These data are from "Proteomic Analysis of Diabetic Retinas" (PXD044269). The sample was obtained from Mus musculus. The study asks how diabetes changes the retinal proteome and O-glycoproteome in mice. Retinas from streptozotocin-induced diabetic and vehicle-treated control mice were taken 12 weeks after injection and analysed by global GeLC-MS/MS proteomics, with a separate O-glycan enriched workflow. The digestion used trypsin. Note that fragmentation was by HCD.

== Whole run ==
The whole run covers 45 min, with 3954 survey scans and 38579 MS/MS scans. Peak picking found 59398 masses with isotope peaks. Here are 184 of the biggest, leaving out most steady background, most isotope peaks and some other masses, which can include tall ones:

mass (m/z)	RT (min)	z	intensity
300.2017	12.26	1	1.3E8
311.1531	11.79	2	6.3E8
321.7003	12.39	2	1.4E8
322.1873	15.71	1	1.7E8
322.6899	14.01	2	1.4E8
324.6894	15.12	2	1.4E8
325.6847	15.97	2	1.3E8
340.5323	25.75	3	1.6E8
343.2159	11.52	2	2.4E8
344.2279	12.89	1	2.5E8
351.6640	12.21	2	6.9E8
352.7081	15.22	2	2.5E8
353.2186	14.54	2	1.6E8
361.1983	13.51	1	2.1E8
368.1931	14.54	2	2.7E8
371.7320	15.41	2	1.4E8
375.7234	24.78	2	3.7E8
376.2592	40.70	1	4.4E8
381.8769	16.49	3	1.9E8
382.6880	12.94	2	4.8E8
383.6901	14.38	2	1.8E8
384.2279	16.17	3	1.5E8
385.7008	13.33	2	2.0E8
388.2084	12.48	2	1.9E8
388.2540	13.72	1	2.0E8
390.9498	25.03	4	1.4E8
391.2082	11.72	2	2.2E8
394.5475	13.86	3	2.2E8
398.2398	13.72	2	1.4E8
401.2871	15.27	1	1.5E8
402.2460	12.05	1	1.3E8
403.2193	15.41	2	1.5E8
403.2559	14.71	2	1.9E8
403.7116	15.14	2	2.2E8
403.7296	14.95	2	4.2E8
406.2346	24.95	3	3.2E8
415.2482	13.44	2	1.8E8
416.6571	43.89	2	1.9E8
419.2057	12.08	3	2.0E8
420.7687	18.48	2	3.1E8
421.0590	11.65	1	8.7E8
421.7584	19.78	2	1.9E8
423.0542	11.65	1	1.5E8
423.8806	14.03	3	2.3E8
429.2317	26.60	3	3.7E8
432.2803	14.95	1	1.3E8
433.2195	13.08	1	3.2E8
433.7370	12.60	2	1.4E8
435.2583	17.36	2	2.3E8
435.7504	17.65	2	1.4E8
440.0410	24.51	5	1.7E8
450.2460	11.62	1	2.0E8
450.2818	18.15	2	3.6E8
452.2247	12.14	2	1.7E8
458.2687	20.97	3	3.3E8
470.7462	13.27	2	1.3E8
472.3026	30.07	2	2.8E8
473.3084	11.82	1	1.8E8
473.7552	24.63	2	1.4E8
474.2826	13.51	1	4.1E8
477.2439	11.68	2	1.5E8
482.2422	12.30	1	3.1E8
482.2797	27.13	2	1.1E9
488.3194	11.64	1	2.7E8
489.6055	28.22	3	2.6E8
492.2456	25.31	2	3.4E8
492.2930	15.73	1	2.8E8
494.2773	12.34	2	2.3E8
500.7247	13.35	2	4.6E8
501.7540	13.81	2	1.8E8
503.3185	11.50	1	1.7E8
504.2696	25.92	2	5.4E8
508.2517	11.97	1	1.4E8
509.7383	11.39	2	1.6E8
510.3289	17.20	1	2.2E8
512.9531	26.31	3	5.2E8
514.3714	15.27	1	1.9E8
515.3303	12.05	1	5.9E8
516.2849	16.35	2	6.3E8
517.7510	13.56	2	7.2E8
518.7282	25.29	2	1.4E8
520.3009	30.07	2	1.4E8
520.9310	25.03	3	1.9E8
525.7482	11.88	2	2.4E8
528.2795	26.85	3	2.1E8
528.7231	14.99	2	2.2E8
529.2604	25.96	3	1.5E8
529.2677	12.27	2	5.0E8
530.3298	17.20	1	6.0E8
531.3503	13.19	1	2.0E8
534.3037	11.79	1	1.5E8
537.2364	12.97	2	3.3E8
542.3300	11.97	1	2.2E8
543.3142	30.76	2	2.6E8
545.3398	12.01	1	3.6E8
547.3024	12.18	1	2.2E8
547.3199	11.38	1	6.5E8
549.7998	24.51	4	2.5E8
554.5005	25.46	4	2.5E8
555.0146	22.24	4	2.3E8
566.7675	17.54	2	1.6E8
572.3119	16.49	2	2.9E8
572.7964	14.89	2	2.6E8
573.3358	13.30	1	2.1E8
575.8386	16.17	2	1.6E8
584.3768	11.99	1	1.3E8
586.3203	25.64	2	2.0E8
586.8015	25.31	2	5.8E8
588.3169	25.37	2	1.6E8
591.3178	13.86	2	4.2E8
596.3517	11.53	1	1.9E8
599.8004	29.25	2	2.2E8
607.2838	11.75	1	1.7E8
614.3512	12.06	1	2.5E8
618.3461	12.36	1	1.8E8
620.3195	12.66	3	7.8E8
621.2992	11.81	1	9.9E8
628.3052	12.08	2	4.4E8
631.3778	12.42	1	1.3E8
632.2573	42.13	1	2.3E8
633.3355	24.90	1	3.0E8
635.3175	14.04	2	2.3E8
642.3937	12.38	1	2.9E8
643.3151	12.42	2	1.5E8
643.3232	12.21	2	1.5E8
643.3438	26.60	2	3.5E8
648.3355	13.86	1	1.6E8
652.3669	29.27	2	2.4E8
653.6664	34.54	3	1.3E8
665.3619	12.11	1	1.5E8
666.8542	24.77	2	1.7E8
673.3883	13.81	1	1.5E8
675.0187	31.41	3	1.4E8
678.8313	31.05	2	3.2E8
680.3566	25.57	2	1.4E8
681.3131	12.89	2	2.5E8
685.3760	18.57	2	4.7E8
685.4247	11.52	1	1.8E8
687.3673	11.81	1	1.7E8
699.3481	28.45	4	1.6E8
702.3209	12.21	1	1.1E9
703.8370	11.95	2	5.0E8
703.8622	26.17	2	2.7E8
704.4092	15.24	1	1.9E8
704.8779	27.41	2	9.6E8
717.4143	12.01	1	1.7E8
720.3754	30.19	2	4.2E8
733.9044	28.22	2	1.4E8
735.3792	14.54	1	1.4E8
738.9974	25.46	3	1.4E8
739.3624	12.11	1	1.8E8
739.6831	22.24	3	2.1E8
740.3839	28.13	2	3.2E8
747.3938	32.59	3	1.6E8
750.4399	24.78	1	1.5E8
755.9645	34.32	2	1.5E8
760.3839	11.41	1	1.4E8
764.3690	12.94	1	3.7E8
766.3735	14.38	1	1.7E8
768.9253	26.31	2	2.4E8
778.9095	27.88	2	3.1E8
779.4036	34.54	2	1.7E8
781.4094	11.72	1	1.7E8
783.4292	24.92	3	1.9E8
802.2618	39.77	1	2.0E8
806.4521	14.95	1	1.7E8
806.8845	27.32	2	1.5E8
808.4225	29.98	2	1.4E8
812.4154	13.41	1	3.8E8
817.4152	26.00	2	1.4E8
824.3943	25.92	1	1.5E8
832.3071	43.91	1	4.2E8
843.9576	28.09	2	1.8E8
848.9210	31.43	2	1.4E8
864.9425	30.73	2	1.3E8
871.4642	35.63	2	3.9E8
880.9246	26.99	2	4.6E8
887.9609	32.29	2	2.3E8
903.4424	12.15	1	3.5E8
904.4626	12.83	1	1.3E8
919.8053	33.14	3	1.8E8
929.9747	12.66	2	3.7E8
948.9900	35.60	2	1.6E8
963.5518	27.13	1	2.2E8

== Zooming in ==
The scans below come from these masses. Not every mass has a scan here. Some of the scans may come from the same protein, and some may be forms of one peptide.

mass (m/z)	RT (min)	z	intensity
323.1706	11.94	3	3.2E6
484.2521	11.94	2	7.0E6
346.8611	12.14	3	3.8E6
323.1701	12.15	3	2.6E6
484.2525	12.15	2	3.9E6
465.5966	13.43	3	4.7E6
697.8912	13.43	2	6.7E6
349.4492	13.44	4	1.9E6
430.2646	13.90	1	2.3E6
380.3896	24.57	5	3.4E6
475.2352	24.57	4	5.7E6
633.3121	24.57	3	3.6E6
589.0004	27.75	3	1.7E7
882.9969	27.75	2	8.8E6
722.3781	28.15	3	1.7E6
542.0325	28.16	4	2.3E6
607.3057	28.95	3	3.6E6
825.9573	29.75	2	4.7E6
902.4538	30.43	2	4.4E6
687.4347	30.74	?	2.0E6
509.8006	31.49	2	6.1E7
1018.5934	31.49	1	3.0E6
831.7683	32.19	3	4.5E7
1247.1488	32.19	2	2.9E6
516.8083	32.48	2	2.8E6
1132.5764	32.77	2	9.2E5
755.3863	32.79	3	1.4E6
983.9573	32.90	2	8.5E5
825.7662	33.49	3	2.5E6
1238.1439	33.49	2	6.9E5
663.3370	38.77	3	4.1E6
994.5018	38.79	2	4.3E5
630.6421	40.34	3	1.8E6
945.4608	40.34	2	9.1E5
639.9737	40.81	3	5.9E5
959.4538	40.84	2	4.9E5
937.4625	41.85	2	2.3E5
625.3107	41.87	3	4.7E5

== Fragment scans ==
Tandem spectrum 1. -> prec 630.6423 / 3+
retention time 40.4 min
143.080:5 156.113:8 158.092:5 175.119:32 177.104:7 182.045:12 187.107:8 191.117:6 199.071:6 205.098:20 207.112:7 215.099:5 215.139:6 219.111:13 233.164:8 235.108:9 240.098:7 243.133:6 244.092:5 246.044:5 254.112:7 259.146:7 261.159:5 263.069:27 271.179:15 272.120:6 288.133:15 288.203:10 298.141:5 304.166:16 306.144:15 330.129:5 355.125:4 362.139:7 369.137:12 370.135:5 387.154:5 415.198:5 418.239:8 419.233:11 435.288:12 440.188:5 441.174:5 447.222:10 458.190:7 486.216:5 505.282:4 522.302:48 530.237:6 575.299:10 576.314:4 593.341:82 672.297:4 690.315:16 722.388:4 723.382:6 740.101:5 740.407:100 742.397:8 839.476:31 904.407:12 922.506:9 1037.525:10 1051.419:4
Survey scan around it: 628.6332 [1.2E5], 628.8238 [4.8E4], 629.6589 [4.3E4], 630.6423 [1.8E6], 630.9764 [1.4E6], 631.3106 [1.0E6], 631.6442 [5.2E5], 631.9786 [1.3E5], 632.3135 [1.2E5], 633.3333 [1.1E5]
Peak annotations:
y1	175.119
y2	288.203
y4	522.302
y5	593.341
y6	740.407
y7	839.476
b2	205.098
b3	304.166
b4	447.222
b6	690.315
b8	904.407
y1-NH3	158.092
y2-NH3	271.179
y3-NH3	418.239
y4-NH3	505.282
y5-NH3	576.314
y6-NH3	723.382
b6-H2O	672.297
a2	177.104
int FA-CO	191.117
int SF-CO	207.112
int VE(me)-CO	215.139
int FA	219.111
int FI-CO	233.164
int SF	235.108
int VE(me)	243.133
int QD	244.092
int FI	261.159
int DM(ox)	263.069
int FAS-H2O	288.133
int FAS	306.144
int DVD	330.129
int VDM(ox)	362.139
int E(me)QD	387.154
int QDVD	458.190
int VE(me)QD	486.216
Suggested sequence: FGVE(me)QDVDM(ox)VFASFIR (strong, 85%)

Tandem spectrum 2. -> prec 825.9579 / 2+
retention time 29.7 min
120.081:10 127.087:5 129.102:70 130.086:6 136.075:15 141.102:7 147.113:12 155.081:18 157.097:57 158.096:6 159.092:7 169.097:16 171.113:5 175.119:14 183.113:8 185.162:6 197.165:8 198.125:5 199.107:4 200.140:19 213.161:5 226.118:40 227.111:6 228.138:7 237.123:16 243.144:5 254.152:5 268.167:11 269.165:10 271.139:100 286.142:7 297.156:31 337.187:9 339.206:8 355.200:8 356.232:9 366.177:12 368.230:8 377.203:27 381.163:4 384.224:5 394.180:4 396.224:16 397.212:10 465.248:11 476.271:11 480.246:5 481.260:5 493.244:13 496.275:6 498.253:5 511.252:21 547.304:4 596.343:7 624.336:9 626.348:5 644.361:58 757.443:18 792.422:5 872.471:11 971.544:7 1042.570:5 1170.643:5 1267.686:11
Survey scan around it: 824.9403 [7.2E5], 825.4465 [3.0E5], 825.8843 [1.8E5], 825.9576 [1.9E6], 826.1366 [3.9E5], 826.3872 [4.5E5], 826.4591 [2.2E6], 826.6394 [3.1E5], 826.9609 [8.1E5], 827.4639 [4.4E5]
Peak annotations:
y1	147.113
y3	377.203
y4	476.271
y5	547.304
y6	644.361
y7	757.443
y8	872.471
y9	971.544
y10	1042.570
y12	1170.643
y13	1267.686
b2	157.097
b3	271.139
b4	384.224
y1-NH3	130.086
y6-H2O	626.348
a2	129.102
a3	243.144
int PG-CO	127.087
int PA-CO	141.102
int PG	155.081
int PA	169.097
int AV	171.113
int PGA	226.118
int LPG	268.167
int AVD	286.142
int PGAA	297.156
int PAVS	355.200
int PGAAV	396.224
int PAVSE(me)	498.253
int PGAAVD	511.252
Suggested sequence: GVNLPGAAVDLPAVSE(me)K (strong, 90%)

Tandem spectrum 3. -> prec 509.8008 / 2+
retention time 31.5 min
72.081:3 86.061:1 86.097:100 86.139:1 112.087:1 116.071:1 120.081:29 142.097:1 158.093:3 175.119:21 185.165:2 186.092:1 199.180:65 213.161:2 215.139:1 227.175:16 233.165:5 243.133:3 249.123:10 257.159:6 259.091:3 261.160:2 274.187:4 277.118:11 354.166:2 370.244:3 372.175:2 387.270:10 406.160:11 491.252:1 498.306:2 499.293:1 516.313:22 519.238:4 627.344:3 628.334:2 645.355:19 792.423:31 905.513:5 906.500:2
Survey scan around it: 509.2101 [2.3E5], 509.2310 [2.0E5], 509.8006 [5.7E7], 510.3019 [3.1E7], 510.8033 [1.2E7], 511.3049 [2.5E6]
Peak annotations:
y1	175.119
y2	274.187
y3	387.270
y4	516.313
y5	645.355
y6	792.423
y7	905.513
b2	227.175
y1-NH3	158.093
y2-NH3	257.159
y3-NH3	370.244
y4-H2O	498.306
y5-H2O	627.344
y5-NH3	628.334
a2	199.180
int LV-CO	185.165
int LV	213.161
int EL-CO	215.139
int LF-CO	233.165
int EL	243.133
int FE-CO	249.123
int EE	259.091
int LF	261.160
int FE	277.118
int EEL-H2O	354.166
int EEL	372.175
int FEE	406.160
V immonium	72.081
L/I immonium	86.097
R-NH3 immonium	112.087
F immonium	120.081
Suggested sequence: LLFEELVR (very strong, 99%)

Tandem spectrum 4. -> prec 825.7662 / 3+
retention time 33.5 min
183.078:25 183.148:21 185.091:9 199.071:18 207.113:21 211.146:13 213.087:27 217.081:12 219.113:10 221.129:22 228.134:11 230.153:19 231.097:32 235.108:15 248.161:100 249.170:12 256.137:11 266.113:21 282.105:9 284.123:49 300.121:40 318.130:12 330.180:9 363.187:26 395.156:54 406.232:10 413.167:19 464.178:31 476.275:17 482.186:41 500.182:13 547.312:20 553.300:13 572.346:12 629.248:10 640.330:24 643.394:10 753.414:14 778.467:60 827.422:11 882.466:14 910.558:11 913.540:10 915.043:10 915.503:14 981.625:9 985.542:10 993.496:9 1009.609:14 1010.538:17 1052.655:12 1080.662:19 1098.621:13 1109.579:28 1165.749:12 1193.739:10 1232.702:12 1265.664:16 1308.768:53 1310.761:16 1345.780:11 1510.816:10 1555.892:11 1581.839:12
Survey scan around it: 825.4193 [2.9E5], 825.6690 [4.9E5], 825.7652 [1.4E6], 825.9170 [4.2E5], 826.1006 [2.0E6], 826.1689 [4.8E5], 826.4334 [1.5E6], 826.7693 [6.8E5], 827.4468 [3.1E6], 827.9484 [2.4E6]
Peak annotations:
y2	248.161
y3	363.187
y4	476.275
y5	547.312
y9	913.540
y11	1232.702
y12	1345.780
y14	1555.892
y14++	778.467
b2	183.078
b3	284.123
b4	413.167
y2-H2O	230.153
b3-H2O	266.113
b4-H2O	395.156
b5-H2O	482.186
b6-H2O	629.248
int PI-CO	183.148
int DP-CO	185.091
int ES-H2O	199.071
int SF-CO	207.113
int PI	211.146
int DP	213.087
int ES	217.081
int FA	219.113
int TE	231.097
int SF	235.108
int SDP	300.121
int TES	318.130
int PILYR	643.394
Suggested sequence: (pyro)-EATESFASDPILYRPVAVALDTK (moderate, 75%)

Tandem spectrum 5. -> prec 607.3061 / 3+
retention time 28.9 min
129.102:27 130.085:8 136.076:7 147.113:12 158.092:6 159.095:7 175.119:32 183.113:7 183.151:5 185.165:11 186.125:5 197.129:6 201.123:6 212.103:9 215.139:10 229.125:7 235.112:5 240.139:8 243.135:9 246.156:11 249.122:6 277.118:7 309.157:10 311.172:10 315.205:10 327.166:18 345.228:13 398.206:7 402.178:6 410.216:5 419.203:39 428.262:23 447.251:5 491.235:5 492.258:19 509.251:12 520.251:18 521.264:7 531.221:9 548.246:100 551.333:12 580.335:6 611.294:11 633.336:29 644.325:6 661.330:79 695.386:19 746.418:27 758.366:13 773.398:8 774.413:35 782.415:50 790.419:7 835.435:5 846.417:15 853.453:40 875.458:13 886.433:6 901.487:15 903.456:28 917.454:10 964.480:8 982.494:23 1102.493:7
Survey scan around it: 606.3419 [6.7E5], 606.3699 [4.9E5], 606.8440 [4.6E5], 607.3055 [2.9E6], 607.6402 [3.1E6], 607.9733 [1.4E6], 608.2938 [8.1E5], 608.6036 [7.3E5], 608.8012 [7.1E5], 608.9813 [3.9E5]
Peak annotations:
y1	175.119
y2	246.156
y3	345.228
y4	492.258
y8	846.417
y9	917.454
b3	419.203
b4	548.246
b5	661.330
b6	774.413
b7	903.456
y1-NH3	158.092
y4-CH4SO	428.262
y7-CH4SO	695.386
y8-CH4SO	782.415
y9-CH4SO	853.453
y10-CH4SO	982.494
b3-NH3	402.178
b4-NH3	531.221
b7-NH3	886.433
a4	520.251
a5	633.336
a6	746.418
a7	875.458
int EI-CO	215.139
int EI	243.135
Suggested sequence: RFDEILEASD(-h2o)GIM(ox)VAR (moderate, 65%); or RFDEILEAS(-h2o)DGIM(ox)VAR (very weak, 20%)
Same sequence; the site is what is uncertain.

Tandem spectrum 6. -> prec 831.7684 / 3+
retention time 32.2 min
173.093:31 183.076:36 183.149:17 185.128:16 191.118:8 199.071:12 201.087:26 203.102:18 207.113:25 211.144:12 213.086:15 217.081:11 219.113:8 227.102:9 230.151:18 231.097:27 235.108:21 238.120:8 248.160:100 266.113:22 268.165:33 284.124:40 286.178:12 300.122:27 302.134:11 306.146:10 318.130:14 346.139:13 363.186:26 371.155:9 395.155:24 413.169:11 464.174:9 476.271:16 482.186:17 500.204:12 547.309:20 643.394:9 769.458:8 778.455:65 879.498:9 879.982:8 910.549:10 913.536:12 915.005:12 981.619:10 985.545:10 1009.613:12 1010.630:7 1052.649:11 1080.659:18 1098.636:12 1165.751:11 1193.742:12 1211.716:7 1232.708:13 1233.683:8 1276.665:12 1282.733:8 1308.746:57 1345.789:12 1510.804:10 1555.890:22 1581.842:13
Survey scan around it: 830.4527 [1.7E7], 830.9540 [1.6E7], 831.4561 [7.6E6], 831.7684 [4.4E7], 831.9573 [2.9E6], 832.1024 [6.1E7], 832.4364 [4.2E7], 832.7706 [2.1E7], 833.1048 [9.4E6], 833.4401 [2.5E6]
Peak annotations:
y2	248.160
y3	363.186
y4	476.271
y5	547.309
y9	913.536
y11	1232.708
y12	1345.789
y14++	778.455
y16++	879.498
y17++	915.005
b2	201.087
b3	302.134
y2-H2O	230.151
y14-H2O++	769.458
b2-H2O	183.076
b3-H2O	284.124
b4-H2O	413.169
b5-H2O	500.204
a2	173.093
int PI-CO	183.149
int AL	185.128
int FA-CO	191.118
int ES-H2O	199.071
int TE-CO	203.102
int SF-CO	207.113
int PI	211.144
int DP	213.086
int ES	217.081
int FA	219.113
int TE	231.097
int SF	235.108
int PVA	268.165
int SFA	306.146
int TES	318.130
int ASDP	371.155
int PILYR	643.394
Suggested sequence: EATESFASDPILYRPVAVALDTK (very strong, 99%)

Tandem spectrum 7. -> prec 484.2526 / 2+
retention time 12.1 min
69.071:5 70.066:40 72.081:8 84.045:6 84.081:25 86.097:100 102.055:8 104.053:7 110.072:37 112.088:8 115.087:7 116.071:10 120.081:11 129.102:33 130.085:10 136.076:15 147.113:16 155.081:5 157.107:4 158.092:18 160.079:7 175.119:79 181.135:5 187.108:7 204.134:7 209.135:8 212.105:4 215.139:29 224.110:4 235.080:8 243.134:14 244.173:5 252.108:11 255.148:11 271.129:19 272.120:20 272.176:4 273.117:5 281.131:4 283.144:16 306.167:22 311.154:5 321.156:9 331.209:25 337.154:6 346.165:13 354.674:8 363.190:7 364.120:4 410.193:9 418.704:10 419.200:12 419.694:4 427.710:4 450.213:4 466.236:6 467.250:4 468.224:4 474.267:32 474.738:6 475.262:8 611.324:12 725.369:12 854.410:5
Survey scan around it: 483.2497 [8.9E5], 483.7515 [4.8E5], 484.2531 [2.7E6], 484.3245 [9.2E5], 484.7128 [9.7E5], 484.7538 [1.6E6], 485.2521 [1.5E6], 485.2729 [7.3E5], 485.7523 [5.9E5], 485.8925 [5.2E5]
Peak annotations:
y1	175.119
y3	331.209
y4	474.267
y5	611.324
y5++	306.167
y6	725.369
y6++	363.190
y7	854.410
y7++	427.710
b2	243.134
y1-H2O	157.107
y1-NH3	158.092
y6-NH3++	354.674
y7-H2O++	418.704
y7-NH3++	419.200
a2	215.139
int NH	252.108
V immonium	72.081
E-H2O immonium	84.045
L/I immonium	86.097
E immonium	102.055
H immonium	110.072
R-NH3 immonium	112.088
Suggested sequence: IENHE(me)GVR (strong, 90%)

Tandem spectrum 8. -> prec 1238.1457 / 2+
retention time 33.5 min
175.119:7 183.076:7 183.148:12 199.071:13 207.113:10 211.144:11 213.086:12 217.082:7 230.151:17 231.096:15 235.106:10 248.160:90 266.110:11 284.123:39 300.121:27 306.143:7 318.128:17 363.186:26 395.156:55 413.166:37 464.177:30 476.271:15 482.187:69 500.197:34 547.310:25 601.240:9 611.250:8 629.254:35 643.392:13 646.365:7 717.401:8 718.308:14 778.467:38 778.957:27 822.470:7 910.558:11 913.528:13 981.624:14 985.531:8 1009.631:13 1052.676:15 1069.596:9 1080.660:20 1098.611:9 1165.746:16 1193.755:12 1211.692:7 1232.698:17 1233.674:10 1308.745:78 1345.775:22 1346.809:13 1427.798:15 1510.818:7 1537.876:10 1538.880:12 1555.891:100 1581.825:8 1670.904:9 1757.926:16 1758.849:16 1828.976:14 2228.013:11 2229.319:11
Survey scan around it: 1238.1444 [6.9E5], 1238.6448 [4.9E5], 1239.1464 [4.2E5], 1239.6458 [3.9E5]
Relative to scan 6, this peptide measures about 18.01 Da lighter. The peaks in common include scan 6's y2, y3, y4, y5, y9, y11, y12 and y14++. Moved by the same mass: scan 6's b2 to 183.076, b3 to 284.123.
Peak annotations:
y2	248.160
y3	363.186
y4	476.271
y5	547.310
y6	646.365
y7	717.401
y9	913.528
y11	1232.698
y12	1345.775
y14	1555.891
y14++	778.467
b2	183.076
b3	284.123
b4	413.166
b5	500.197
b7	718.308
b16	1758.849
y2-H2O	230.151
y14-NH3	1538.880
b3-H2O	266.110
b4-H2O	395.156
b5-H2O	482.187
b6-H2O	629.254
int PI-CO	183.148
int ES-H2O	199.071
int SF-CO	207.113
int PI	211.144
int DP	213.086
int ES	217.082
int TE	231.096
int SF	235.106
int SFA	306.143
int TES	318.128
int PILYR	643.392
Suggested sequence: (pyro)-EATESFASDPILYRPVAVALDTK (moderate, 75%)

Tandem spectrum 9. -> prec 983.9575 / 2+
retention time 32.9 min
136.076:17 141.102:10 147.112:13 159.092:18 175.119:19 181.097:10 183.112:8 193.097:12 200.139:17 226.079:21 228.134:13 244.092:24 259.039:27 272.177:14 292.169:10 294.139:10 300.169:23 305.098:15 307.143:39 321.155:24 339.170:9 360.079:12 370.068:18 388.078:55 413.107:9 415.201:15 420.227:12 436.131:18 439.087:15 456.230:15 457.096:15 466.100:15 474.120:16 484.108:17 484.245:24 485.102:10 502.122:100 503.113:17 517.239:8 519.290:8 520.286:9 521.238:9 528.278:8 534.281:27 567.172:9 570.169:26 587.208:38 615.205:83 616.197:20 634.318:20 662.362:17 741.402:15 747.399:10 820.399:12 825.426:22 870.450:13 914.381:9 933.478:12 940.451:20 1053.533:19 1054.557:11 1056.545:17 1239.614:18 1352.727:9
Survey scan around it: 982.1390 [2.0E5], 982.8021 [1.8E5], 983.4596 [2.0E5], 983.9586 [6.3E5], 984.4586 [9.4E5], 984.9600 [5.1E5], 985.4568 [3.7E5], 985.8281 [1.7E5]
Peak annotations:
y1	147.112
y2	307.143
y3	420.227
y5	662.362
y6	825.426
y7	940.451
y8	1053.533
y9	1239.614
b2	259.039
b3	388.078
b4	502.122
b5	615.205
b7	914.381
y4-NH3	517.239
b3-H2O	370.068
b4-H2O	484.108
b4-NH3	485.102
a3	360.079
a5	587.208
int NI-CO	200.139
int NI	228.134
int EN	244.092
int LW-CO	272.177
int LW	300.169
int YKNI	519.290
int LWLD	528.278
Y immonium	136.076
W immonium	159.092
Suggested sequence: C(pyrocam)DENILWLDYKNIC(cam)K (moderate, 75%)

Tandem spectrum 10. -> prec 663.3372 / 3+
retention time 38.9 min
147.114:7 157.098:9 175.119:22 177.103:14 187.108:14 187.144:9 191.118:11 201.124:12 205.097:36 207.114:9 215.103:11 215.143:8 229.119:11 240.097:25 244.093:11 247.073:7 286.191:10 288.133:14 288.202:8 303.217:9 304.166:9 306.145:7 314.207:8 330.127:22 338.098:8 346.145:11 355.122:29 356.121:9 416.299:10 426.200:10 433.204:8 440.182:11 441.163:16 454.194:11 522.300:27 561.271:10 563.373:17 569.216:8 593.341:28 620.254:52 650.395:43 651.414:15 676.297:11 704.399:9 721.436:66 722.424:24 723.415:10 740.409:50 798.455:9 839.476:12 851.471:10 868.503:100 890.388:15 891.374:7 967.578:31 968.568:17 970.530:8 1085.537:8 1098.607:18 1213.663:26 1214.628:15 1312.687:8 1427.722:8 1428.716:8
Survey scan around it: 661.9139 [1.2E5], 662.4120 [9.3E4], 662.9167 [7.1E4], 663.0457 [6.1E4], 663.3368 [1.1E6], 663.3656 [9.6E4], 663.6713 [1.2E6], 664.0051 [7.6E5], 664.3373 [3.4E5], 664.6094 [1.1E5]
Peak annotations:
y1	147.114
y2	303.217
y3	416.299
y4	563.373
y5	650.395
y6	721.436
y7	868.503
y8	967.578
y9	1098.607
y10	1213.663
y11	1312.687
y12	1427.722
b2	205.097
b3	304.166
b4	433.204
b5	561.271
b6	676.297
b8	890.388
y2-NH3	286.191
y6-NH3	704.399
y7-NH3	851.471
a2	177.103
int GV	157.098
int DV-CO	187.108
int VE-CO	201.124
int DV	215.103
int VE	229.119
int QD	244.093
int DM	247.073
int FAS-H2O	288.133
int FAS	306.145
int VDM	346.145
y12 isotope	1428.716
Suggested sequence: FGVEQDVDMVFASFIRK (very strong, 99%)

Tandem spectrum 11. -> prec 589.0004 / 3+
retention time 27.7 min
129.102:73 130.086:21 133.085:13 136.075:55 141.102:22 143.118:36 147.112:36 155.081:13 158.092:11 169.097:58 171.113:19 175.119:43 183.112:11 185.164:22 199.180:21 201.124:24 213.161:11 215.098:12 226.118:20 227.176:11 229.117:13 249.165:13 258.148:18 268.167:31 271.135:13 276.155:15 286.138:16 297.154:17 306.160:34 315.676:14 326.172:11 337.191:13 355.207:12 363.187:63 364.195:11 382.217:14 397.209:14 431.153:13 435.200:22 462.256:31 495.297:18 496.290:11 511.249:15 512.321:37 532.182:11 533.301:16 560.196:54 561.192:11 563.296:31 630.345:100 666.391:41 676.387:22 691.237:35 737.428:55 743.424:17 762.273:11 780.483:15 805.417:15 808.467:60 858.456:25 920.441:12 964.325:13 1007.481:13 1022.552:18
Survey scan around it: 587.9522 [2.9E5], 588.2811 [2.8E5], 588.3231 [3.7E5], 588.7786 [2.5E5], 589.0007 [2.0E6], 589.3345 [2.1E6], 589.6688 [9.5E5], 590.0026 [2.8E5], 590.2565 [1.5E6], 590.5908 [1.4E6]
Peak annotations:
y1	147.112
y2	276.155
y3	363.187
y4	462.256
y6	630.345
y6++	315.676
y7	743.424
y8	858.456
b5	512.321
b7	666.391
b8	737.428
b9	808.467
b11	1022.552
y1-H2O	129.102
y1-NH3	130.086
y2-H2O	258.148
b2-NH3	169.097
b3-NH3	268.167
b5-NH3	495.297
int AV-CO	143.118
int PG	155.081
int AV	171.113
int DL-CO	201.124
int PGA	226.118
int DL	229.117
int AVD	286.138
int PGAA	297.154
int DLP	326.172
int DLPA	397.209
int PGAAVD	511.249
Suggested sequence: KGVNLPGAAVDLPAVSEK (very strong, 99%)

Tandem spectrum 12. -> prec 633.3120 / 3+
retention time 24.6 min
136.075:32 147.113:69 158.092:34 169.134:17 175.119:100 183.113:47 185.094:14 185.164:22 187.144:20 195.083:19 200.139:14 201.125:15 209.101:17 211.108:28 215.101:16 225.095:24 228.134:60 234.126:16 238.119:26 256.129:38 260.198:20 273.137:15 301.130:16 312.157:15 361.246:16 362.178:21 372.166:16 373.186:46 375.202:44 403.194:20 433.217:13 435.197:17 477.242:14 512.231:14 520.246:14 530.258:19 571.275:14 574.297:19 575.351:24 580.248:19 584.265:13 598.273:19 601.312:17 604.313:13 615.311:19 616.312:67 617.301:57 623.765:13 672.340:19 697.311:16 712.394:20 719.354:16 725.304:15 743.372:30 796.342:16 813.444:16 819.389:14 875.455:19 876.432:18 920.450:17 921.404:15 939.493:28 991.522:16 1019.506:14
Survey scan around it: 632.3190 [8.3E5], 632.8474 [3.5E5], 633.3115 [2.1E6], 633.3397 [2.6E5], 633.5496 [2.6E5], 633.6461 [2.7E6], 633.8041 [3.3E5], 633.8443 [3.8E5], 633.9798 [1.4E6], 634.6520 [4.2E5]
Peak annotations:
y1	147.113
y2	260.198
y3	361.246
y5	575.351
y6	712.394
y7	875.455
y9++	571.275
b2	228.134
b3	375.202
b9++	512.231
b2-NH3	211.108
a2	200.139
int FSH	372.166
Y immonium	136.075
Suggested sequence: LNFSHGTHEYHAE(me)TIK (strong, 85%)

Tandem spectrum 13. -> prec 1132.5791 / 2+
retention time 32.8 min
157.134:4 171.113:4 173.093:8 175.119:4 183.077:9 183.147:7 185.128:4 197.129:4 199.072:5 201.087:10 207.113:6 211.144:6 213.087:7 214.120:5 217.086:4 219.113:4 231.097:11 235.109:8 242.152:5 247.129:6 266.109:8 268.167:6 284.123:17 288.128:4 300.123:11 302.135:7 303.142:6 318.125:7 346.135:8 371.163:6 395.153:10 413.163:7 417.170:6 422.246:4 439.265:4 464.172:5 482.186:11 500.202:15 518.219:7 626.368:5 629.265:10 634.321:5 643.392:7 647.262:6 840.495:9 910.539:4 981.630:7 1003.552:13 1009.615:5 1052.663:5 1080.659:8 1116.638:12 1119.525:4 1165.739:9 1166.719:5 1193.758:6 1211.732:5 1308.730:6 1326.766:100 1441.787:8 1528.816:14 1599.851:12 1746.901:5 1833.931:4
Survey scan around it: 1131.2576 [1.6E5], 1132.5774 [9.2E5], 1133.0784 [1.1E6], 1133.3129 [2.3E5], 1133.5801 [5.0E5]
Relative to scan 6, this peptide measures about 229.14 Da lighter. Shared peaks include scan 6's b2 and b3. Moved by the same mass: scan 6's y4 to 247.129 (y2 here), y11 to 1003.552 (y9 here), y12 to 1116.638 (y10 here).
Peak annotations:
y2	247.129
y8	840.495
y9	1003.552
y10	1116.638
y12	1326.766
y13	1441.787
y14	1528.816
y15	1599.851
b2	201.087
b3	302.135
b5	518.219
y11-H2O	1211.732
b2-H2O	183.077
b3-H2O	284.123
b4-H2O	413.163
b5-H2O	500.202
b6-H2O	647.262
a2	173.093
int AL-CO	157.134
int VA	171.113
int PI-CO	183.147
int AL	185.128
int PV	197.129
int SF-CO	207.113
int PI	211.144
int DP	213.087
int FA	219.113
int TE	231.097
int SF	235.109
int PVA	268.167
int PILYR	643.392
Suggested sequence: EATESFASDPILYRPVAVALD (very strong, 99%)

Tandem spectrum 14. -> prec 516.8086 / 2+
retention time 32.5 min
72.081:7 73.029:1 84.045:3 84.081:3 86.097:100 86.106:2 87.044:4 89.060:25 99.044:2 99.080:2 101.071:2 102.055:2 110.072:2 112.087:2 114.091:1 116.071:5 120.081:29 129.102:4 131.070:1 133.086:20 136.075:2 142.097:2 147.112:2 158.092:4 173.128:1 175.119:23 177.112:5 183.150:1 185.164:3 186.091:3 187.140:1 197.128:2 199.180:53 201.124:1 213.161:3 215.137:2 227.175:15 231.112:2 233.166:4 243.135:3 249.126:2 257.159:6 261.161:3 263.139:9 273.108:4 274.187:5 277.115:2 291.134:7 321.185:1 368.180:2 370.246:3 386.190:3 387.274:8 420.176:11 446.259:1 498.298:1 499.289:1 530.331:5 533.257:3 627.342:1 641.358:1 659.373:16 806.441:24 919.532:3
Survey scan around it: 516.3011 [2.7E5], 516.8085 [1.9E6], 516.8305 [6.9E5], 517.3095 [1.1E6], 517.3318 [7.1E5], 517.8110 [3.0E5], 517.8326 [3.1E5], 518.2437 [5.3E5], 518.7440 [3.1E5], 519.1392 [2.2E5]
Against scan 3, the neutral mass is about 14.02 Da heavier. Recurring here: that scan's b2, y1, y2 and y3. Shifted by that mass: scan 3's y4 to 530.331, y5 to 659.373, y6 to 806.441, y7 to 919.532.
Peak annotations:
y1	175.119
y2	274.187
y3	387.274
y4	530.331
y5	659.373
y6	806.441
y7	919.532
b2	227.175
y1-NH3	158.092
y2-NH3	257.159
y3-NH3	370.246
y5-H2O	641.358
y5-H2O++	321.185
a2	199.180
int LV-CO	185.164
int LV	213.161
int LF-CO	233.166
int LF	261.161
int EE(me)	273.108
int EE(me)L-H2O	368.180
int EE(me)L	386.190
int FEE(me)	420.176
int LFEE(me)	533.257
V immonium	72.081
E-H2O immonium	84.045
L/I immonium	86.097
E immonium	102.055
R-NH3 immonium	112.087
F immonium	120.081
Suggested sequence: LLFEE(me)LVR (strong, 85%); or LLFE(me)ELVR (very weak, 5%)
Same sequence; the site is what is uncertain.

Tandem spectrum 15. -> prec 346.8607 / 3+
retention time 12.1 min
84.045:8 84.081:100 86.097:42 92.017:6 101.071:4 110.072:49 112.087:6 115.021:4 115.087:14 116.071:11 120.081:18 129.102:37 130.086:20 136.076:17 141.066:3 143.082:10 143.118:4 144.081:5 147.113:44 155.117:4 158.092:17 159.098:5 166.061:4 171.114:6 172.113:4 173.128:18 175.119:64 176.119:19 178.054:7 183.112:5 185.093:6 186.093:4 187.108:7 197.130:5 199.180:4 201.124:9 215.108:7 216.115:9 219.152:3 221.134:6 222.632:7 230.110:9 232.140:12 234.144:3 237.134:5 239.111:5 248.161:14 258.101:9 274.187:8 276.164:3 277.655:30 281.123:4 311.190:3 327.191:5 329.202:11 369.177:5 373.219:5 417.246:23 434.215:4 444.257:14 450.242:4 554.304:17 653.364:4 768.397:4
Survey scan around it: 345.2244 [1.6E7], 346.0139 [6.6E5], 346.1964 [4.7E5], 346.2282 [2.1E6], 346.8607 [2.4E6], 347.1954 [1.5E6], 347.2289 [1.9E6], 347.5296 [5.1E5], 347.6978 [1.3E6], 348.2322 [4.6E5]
Peak annotations:
y1	175.119
y2	274.187
y3	417.246
y4	554.304
y4++	277.655
y5++	327.191
y6	768.397
y1-NH3	158.092
b2-NH3	183.112
b4-NH3	369.177
b4-NH3++	185.093
K-NH3 immonium	84.081
H immonium	110.072
R-NH3 immonium	112.087
y1-NH3 isotope	159.098
Suggested sequence: KAADVHE(me)VR (strong, 90%)

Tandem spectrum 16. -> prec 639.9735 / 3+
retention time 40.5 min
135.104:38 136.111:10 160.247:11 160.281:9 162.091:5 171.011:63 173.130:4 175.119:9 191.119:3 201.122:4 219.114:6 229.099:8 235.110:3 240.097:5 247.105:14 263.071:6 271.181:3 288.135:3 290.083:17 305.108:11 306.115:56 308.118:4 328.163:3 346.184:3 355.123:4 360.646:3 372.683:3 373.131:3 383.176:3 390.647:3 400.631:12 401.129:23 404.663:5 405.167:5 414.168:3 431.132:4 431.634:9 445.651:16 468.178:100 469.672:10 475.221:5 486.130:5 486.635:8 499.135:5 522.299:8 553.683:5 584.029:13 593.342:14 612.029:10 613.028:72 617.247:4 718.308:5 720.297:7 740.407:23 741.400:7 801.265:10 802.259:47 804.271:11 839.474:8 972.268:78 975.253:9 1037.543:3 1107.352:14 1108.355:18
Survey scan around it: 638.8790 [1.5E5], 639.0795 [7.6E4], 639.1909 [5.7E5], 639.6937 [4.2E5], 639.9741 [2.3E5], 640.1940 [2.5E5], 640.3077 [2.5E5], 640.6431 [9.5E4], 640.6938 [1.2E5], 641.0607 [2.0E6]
Peak annotations:
y1	175.119
y4	522.299
y5	593.342
y6	740.407
y7	839.474
b2	247.105
b4	475.221
b6	718.308
y2-NH3	271.181
y9-CH4SO	1037.543
b2-H2O	229.099
b3-H2O	328.163
a1	162.091
a2	219.114
Suggested sequence: (ac)-FGVEQDVDM(ox)VFASFIR (weak, 40%)

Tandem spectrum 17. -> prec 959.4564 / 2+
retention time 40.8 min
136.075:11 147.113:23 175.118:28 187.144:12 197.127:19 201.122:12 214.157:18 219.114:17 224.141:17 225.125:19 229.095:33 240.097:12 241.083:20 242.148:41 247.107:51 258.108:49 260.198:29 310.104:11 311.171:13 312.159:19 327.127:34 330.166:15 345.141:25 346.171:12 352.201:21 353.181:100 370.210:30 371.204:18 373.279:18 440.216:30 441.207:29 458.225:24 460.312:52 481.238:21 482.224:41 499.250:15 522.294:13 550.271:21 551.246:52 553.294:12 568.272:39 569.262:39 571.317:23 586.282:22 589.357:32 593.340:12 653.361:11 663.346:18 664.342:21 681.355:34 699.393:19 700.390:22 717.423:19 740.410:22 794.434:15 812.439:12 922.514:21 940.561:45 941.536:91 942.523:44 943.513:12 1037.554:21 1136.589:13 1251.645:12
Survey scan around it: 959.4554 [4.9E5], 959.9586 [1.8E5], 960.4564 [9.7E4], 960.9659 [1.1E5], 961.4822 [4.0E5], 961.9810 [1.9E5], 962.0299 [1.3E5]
Peak annotations:
y1	175.118
y4	522.294
y5	593.340
y6	740.410
b2	247.107
b3	346.171
y8-CH4SO	922.514
b2-H2O	229.095
a2	219.114
Suggested sequence: (ac)-FGVEQDVDM(ox)VFASFIR (weak, 40%)

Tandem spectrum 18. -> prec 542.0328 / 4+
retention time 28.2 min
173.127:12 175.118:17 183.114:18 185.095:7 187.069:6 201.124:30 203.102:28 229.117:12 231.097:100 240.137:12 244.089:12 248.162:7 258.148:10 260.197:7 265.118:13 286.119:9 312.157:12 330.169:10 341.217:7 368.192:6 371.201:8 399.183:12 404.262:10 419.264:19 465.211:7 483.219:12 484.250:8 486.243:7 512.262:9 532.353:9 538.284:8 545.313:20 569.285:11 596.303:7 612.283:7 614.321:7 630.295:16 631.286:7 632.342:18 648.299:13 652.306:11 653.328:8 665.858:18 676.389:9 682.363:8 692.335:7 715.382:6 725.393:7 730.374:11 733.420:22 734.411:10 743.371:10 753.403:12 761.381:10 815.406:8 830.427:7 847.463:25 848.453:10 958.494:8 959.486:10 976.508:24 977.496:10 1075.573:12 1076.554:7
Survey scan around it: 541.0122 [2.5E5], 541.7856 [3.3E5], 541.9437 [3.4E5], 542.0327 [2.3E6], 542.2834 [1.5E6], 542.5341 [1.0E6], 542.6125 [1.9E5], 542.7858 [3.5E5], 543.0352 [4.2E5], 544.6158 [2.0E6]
Peak annotations:
y4	419.264
y5	532.353
y7	676.389
y8	733.420
y9	847.463
y10	976.508
y11	1075.573
y11++	538.284
y13++	653.328
b2	258.148
b6	648.299
b7	761.381
y9-NH3	830.427
y10-H2O	958.494
y10-NH3	959.486
b2-H2O	240.137
b4-H2O	368.192
b4-NH3++	185.095
b5-H2O	483.219
b6-H2O	630.295
b7-H2O	743.371
int VTE-H2O	312.157
int VTE	330.169
Suggested sequence: EKGADFLVTEVENGGSLGSKK (very strong, 99%)

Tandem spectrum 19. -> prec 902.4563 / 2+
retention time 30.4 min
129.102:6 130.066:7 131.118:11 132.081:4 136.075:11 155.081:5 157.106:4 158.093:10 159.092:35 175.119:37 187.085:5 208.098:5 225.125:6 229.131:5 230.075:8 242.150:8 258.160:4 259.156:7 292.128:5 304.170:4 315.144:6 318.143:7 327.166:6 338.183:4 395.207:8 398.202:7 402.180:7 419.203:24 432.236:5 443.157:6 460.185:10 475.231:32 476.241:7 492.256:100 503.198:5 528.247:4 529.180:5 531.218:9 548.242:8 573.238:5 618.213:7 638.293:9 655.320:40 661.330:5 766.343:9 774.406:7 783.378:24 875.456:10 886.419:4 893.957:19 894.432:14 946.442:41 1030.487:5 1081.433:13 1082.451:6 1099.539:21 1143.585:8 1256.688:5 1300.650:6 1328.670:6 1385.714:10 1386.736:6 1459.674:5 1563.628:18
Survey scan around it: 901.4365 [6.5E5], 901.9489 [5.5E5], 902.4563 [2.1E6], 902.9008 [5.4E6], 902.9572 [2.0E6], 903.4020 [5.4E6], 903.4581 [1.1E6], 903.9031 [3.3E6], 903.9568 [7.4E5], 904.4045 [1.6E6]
Peak annotations:
y1	175.119
y10	1030.487
y11	1143.585
y12	1256.688
y13	1385.714
b3	419.203
b4	548.242
b5	661.330
b6	774.406
b12	1328.670
b13	1459.674
y1-NH3	158.093
y2-NH3	229.131
b3-NH3	402.180
b4-NH3	531.218
b7-NH3	886.419
a12	1300.650
precursor-NH3++	893.957
Suggested sequence: RFDEILEASD(-h2o)GIMVAR (very weak, 25%); or RFDEILEAS(-h2o)DGIMVAR (very weak, 10%); or RFDEILE(-h2o)ASDGIMVAR (very weak, 5%)
Same sequence; the site is what is uncertain.

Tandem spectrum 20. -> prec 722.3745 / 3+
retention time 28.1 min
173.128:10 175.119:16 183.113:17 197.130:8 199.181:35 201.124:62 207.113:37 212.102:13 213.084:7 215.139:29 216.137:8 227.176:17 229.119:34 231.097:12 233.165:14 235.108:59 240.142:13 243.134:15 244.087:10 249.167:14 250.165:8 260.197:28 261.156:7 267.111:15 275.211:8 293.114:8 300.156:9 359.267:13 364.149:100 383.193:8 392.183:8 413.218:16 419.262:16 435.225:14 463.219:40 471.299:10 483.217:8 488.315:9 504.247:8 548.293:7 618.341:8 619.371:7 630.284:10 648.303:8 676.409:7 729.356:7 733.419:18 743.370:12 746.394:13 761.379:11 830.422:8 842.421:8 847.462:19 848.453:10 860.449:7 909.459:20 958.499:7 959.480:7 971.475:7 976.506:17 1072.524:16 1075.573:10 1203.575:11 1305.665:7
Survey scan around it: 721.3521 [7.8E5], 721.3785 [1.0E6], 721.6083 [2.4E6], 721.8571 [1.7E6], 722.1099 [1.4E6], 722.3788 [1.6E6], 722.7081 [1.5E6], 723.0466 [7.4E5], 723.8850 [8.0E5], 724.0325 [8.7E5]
Same neutral mass as scan 18, in a different charge state and at about the same time. The peaks in common include scan 18's b6, b7, y4, y8, y9, y10 and y11.
Peak annotations:
y2	275.211
y4	419.262
y6	619.371
y7	676.409
y8	733.419
y9	847.462
y10	976.506
y11	1075.573
y13	1305.665
b6	648.303
b7	761.379
b8	860.449
y10-H2O	958.499
y10-NH3	959.480
b5-H2O	483.217
b6-H2O	630.284
b7-H2O	743.370
b10-H2O	1072.524
Suggested sequence: EKGADFLVTEVENGGSLGSKK (very strong, 99%)

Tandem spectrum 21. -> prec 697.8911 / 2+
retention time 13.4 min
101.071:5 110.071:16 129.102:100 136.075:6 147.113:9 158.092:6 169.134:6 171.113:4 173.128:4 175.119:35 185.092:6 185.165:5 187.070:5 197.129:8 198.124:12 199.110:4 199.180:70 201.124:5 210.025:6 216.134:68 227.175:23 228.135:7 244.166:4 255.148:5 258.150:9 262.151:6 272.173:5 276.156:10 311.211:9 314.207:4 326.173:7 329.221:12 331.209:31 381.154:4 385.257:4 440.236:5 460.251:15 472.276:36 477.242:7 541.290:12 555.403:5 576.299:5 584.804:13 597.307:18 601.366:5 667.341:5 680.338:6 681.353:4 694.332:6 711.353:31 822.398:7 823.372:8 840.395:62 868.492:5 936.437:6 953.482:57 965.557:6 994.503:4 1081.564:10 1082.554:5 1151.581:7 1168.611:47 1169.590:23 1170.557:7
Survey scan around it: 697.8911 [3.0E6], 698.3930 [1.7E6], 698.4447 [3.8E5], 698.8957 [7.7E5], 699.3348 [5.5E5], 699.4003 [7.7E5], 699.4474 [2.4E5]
Peak annotations:
y1	175.119
y3	331.209
y4	460.251
y5	597.307
y6	711.353
y7	840.395
y8	953.482
y8++	477.242
y9	1081.564
y9++	541.290
y10	1168.611
y10++	584.804
b2	227.175
b3	314.207
y1-NH3	158.092
y6-NH3	694.332
y7-NH3	823.372
y10-NH3	1151.581
y10-NH3++	576.299
a2	199.180
int IS-CO	173.128
int EG	187.070
int SK-H2O	198.124
int IS	201.124
int SK	216.134
int ISK	329.221
int ENH	381.154
H immonium	110.071
Suggested sequence: IISKIENHEGVR (very strong, 99%)

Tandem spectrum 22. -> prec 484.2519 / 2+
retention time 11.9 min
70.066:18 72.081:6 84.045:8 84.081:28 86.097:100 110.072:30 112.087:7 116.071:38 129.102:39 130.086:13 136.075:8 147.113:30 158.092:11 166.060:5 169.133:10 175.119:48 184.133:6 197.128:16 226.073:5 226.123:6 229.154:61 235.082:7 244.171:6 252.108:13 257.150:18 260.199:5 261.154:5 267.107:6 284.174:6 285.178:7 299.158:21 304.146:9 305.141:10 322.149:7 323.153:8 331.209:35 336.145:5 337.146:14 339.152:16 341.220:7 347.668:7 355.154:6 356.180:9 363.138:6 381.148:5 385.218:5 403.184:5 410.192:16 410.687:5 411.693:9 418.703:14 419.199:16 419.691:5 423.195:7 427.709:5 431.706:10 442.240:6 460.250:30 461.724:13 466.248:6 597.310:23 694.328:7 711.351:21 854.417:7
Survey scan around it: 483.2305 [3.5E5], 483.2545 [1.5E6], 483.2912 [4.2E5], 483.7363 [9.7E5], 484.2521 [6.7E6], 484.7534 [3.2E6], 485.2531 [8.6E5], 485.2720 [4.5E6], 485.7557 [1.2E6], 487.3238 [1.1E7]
The same precursor as scan 7 and at about the same time. A modification may sit on another residue here, which would move the fragments between the two sites. The peaks in common include scan 7's y1, y3, y7 and y7++.
Peak annotations:
y1	175.119
y3	331.209
y4	460.250
y5	597.310
y5++	299.158
y6	711.351
y6++	356.180
y7	854.417
y7++	427.709
b2	257.150
y1-NH3	158.092
y4-H2O	442.240
y7-H2O++	418.703
y7-NH3++	419.199
b6-NH3++	339.152
a2	229.154
int NH	252.108
int HE	267.107
int HEGV	423.195
V immonium	72.081
E-H2O immonium	84.045
L/I immonium	86.097
H immonium	110.072
R-NH3 immonium	112.087
Suggested sequence: IE(me)NHEGVR (strong, 90%)

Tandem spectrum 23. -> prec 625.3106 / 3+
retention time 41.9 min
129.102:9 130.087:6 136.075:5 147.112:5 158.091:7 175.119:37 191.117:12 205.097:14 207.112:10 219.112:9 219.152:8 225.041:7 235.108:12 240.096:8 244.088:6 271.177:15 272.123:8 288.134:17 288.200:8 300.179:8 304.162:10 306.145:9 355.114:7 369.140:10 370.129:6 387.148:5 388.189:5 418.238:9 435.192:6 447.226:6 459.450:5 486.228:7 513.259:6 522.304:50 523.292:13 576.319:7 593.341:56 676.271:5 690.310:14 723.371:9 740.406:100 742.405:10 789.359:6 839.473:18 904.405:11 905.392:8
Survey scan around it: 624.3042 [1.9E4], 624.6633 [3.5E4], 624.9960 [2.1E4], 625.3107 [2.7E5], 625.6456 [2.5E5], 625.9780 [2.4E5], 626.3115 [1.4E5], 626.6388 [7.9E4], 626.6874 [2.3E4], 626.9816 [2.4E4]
Relative to scan 1, this peptide measures about 16.00 Da lighter. Shared peaks include scan 1's b6, b8, y1, y2, y4, y5, y6 and y7.
Peak annotations:
y1	175.119
y2	288.200
y4	522.304
y5	593.341
y6	740.406
y7	839.473
b2	205.097
b3	304.162
b4	447.226
b6	690.310
b8	904.405
y1-NH3	158.091
y2-NH3	271.177
y5-NH3	576.319
int FA-CO	191.117
int SF-CO	207.112
int FA	219.112
int SF	235.108
int E(me)Q	272.123
int FAS-H2O	288.134
int FAS	306.145
int E(me)QD-H2O	369.140
int E(me)QD	387.148
Suggested sequence: FGVE(me)QDVDMVFASFIR (strong, 90%)

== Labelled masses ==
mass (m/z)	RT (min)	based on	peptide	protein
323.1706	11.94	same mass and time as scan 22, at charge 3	IE(me)NHEGVR	Pkm
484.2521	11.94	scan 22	IE(me)NHEGVR	Pkm
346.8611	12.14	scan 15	KAADVHE(me)VR	Pkm
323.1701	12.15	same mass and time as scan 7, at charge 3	IENHE(me)GVR	Pkm
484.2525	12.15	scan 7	IENHE(me)GVR	Pkm
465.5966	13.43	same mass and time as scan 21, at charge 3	IISKIENHEGVR	Pkm
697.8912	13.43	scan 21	IISKIENHEGVR	Pkm
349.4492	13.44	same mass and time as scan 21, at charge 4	IISKIENHEGVR	Pkm
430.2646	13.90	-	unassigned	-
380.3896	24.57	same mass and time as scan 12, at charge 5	LNFSHGTHEYHAE(me)TIK	Pkm
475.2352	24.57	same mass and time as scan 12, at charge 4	LNFSHGTHEYHAE(me)TIK	Pkm
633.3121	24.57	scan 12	LNFSHGTHEYHAE(me)TIK	Pkm
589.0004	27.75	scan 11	KGVNLPGAAVDLPAVSEK	Pkm
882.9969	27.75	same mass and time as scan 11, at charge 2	KGVNLPGAAVDLPAVSEK	Pkm
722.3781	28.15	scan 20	EKGADFLVTEVENGGSLGSKK	Pkm
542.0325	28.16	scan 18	EKGADFLVTEVENGGSLGSKK	Pkm
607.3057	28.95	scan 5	RFDEILEASD(-h2o)GIM(ox)VAR (site uncertain)	Pkm
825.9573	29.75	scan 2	GVNLPGAAVDLPAVSE(me)K	Pkm
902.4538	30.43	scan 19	RFDEILEASD(-h2o)GIMVAR (only a guess)	Pkm, if the peptide is right
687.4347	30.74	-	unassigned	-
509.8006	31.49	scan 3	LLFEELVR	a variant or close relative of Pkm
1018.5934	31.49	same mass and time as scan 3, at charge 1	LLFEELVR	a variant or close relative of Pkm
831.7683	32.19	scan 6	EATESFASDPILYRPVAVALDTK	Pkm
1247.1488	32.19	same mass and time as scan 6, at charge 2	EATESFASDPILYRPVAVALDTK	Pkm
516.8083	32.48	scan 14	LLFEE(me)LVR (site uncertain)	a variant or close relative of Pkm
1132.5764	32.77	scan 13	EATESFASDPILYRPVAVALD	Pkm
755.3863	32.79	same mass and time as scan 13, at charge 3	EATESFASDPILYRPVAVALD	Pkm
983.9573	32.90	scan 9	C(pyrocam)DENILWLDYKNIC(cam)K (uncertain)	Pkm, if the peptide is right
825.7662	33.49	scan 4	(pyro)-EATESFASDPILYRPVAVALDTK (uncertain)	Pkm, if the peptide is right
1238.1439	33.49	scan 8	(pyro)-EATESFASDPILYRPVAVALDTK (uncertain)	Pkm, if the peptide is right
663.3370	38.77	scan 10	FGVEQDVDMVFASFIRK	Pkm
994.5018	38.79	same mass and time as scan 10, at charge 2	FGVEQDVDMVFASFIRK	Pkm
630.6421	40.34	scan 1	FGVE(me)QDVDM(ox)VFASFIR	Pkm
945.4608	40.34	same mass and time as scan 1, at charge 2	FGVE(me)QDVDM(ox)VFASFIR	Pkm
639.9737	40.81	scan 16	(ac)-FGVEQDVDM(ox)VFASFIR (only a guess)	Pkm, if the peptide is right
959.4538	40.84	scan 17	(ac)-FGVEQDVDM(ox)VFASFIR (only a guess)	Pkm, if the peptide is right
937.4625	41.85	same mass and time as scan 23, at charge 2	FGVE(me)QDVDMVFASFIR	Pkm
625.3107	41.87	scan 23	FGVE(me)QDVDMVFASFIR	Pkm

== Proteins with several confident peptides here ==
- Scans 1, 2, 3, 5, 6, 7, 10, 11, 12, 13, 14, 15, 18, 20, 21, 22 and 23: 13 peptides of Pyruvate kinase PKM (Pkm, P52480) or of its close relatives. Scans 4, 8, 9, 16, 17 and 19 may belong here too.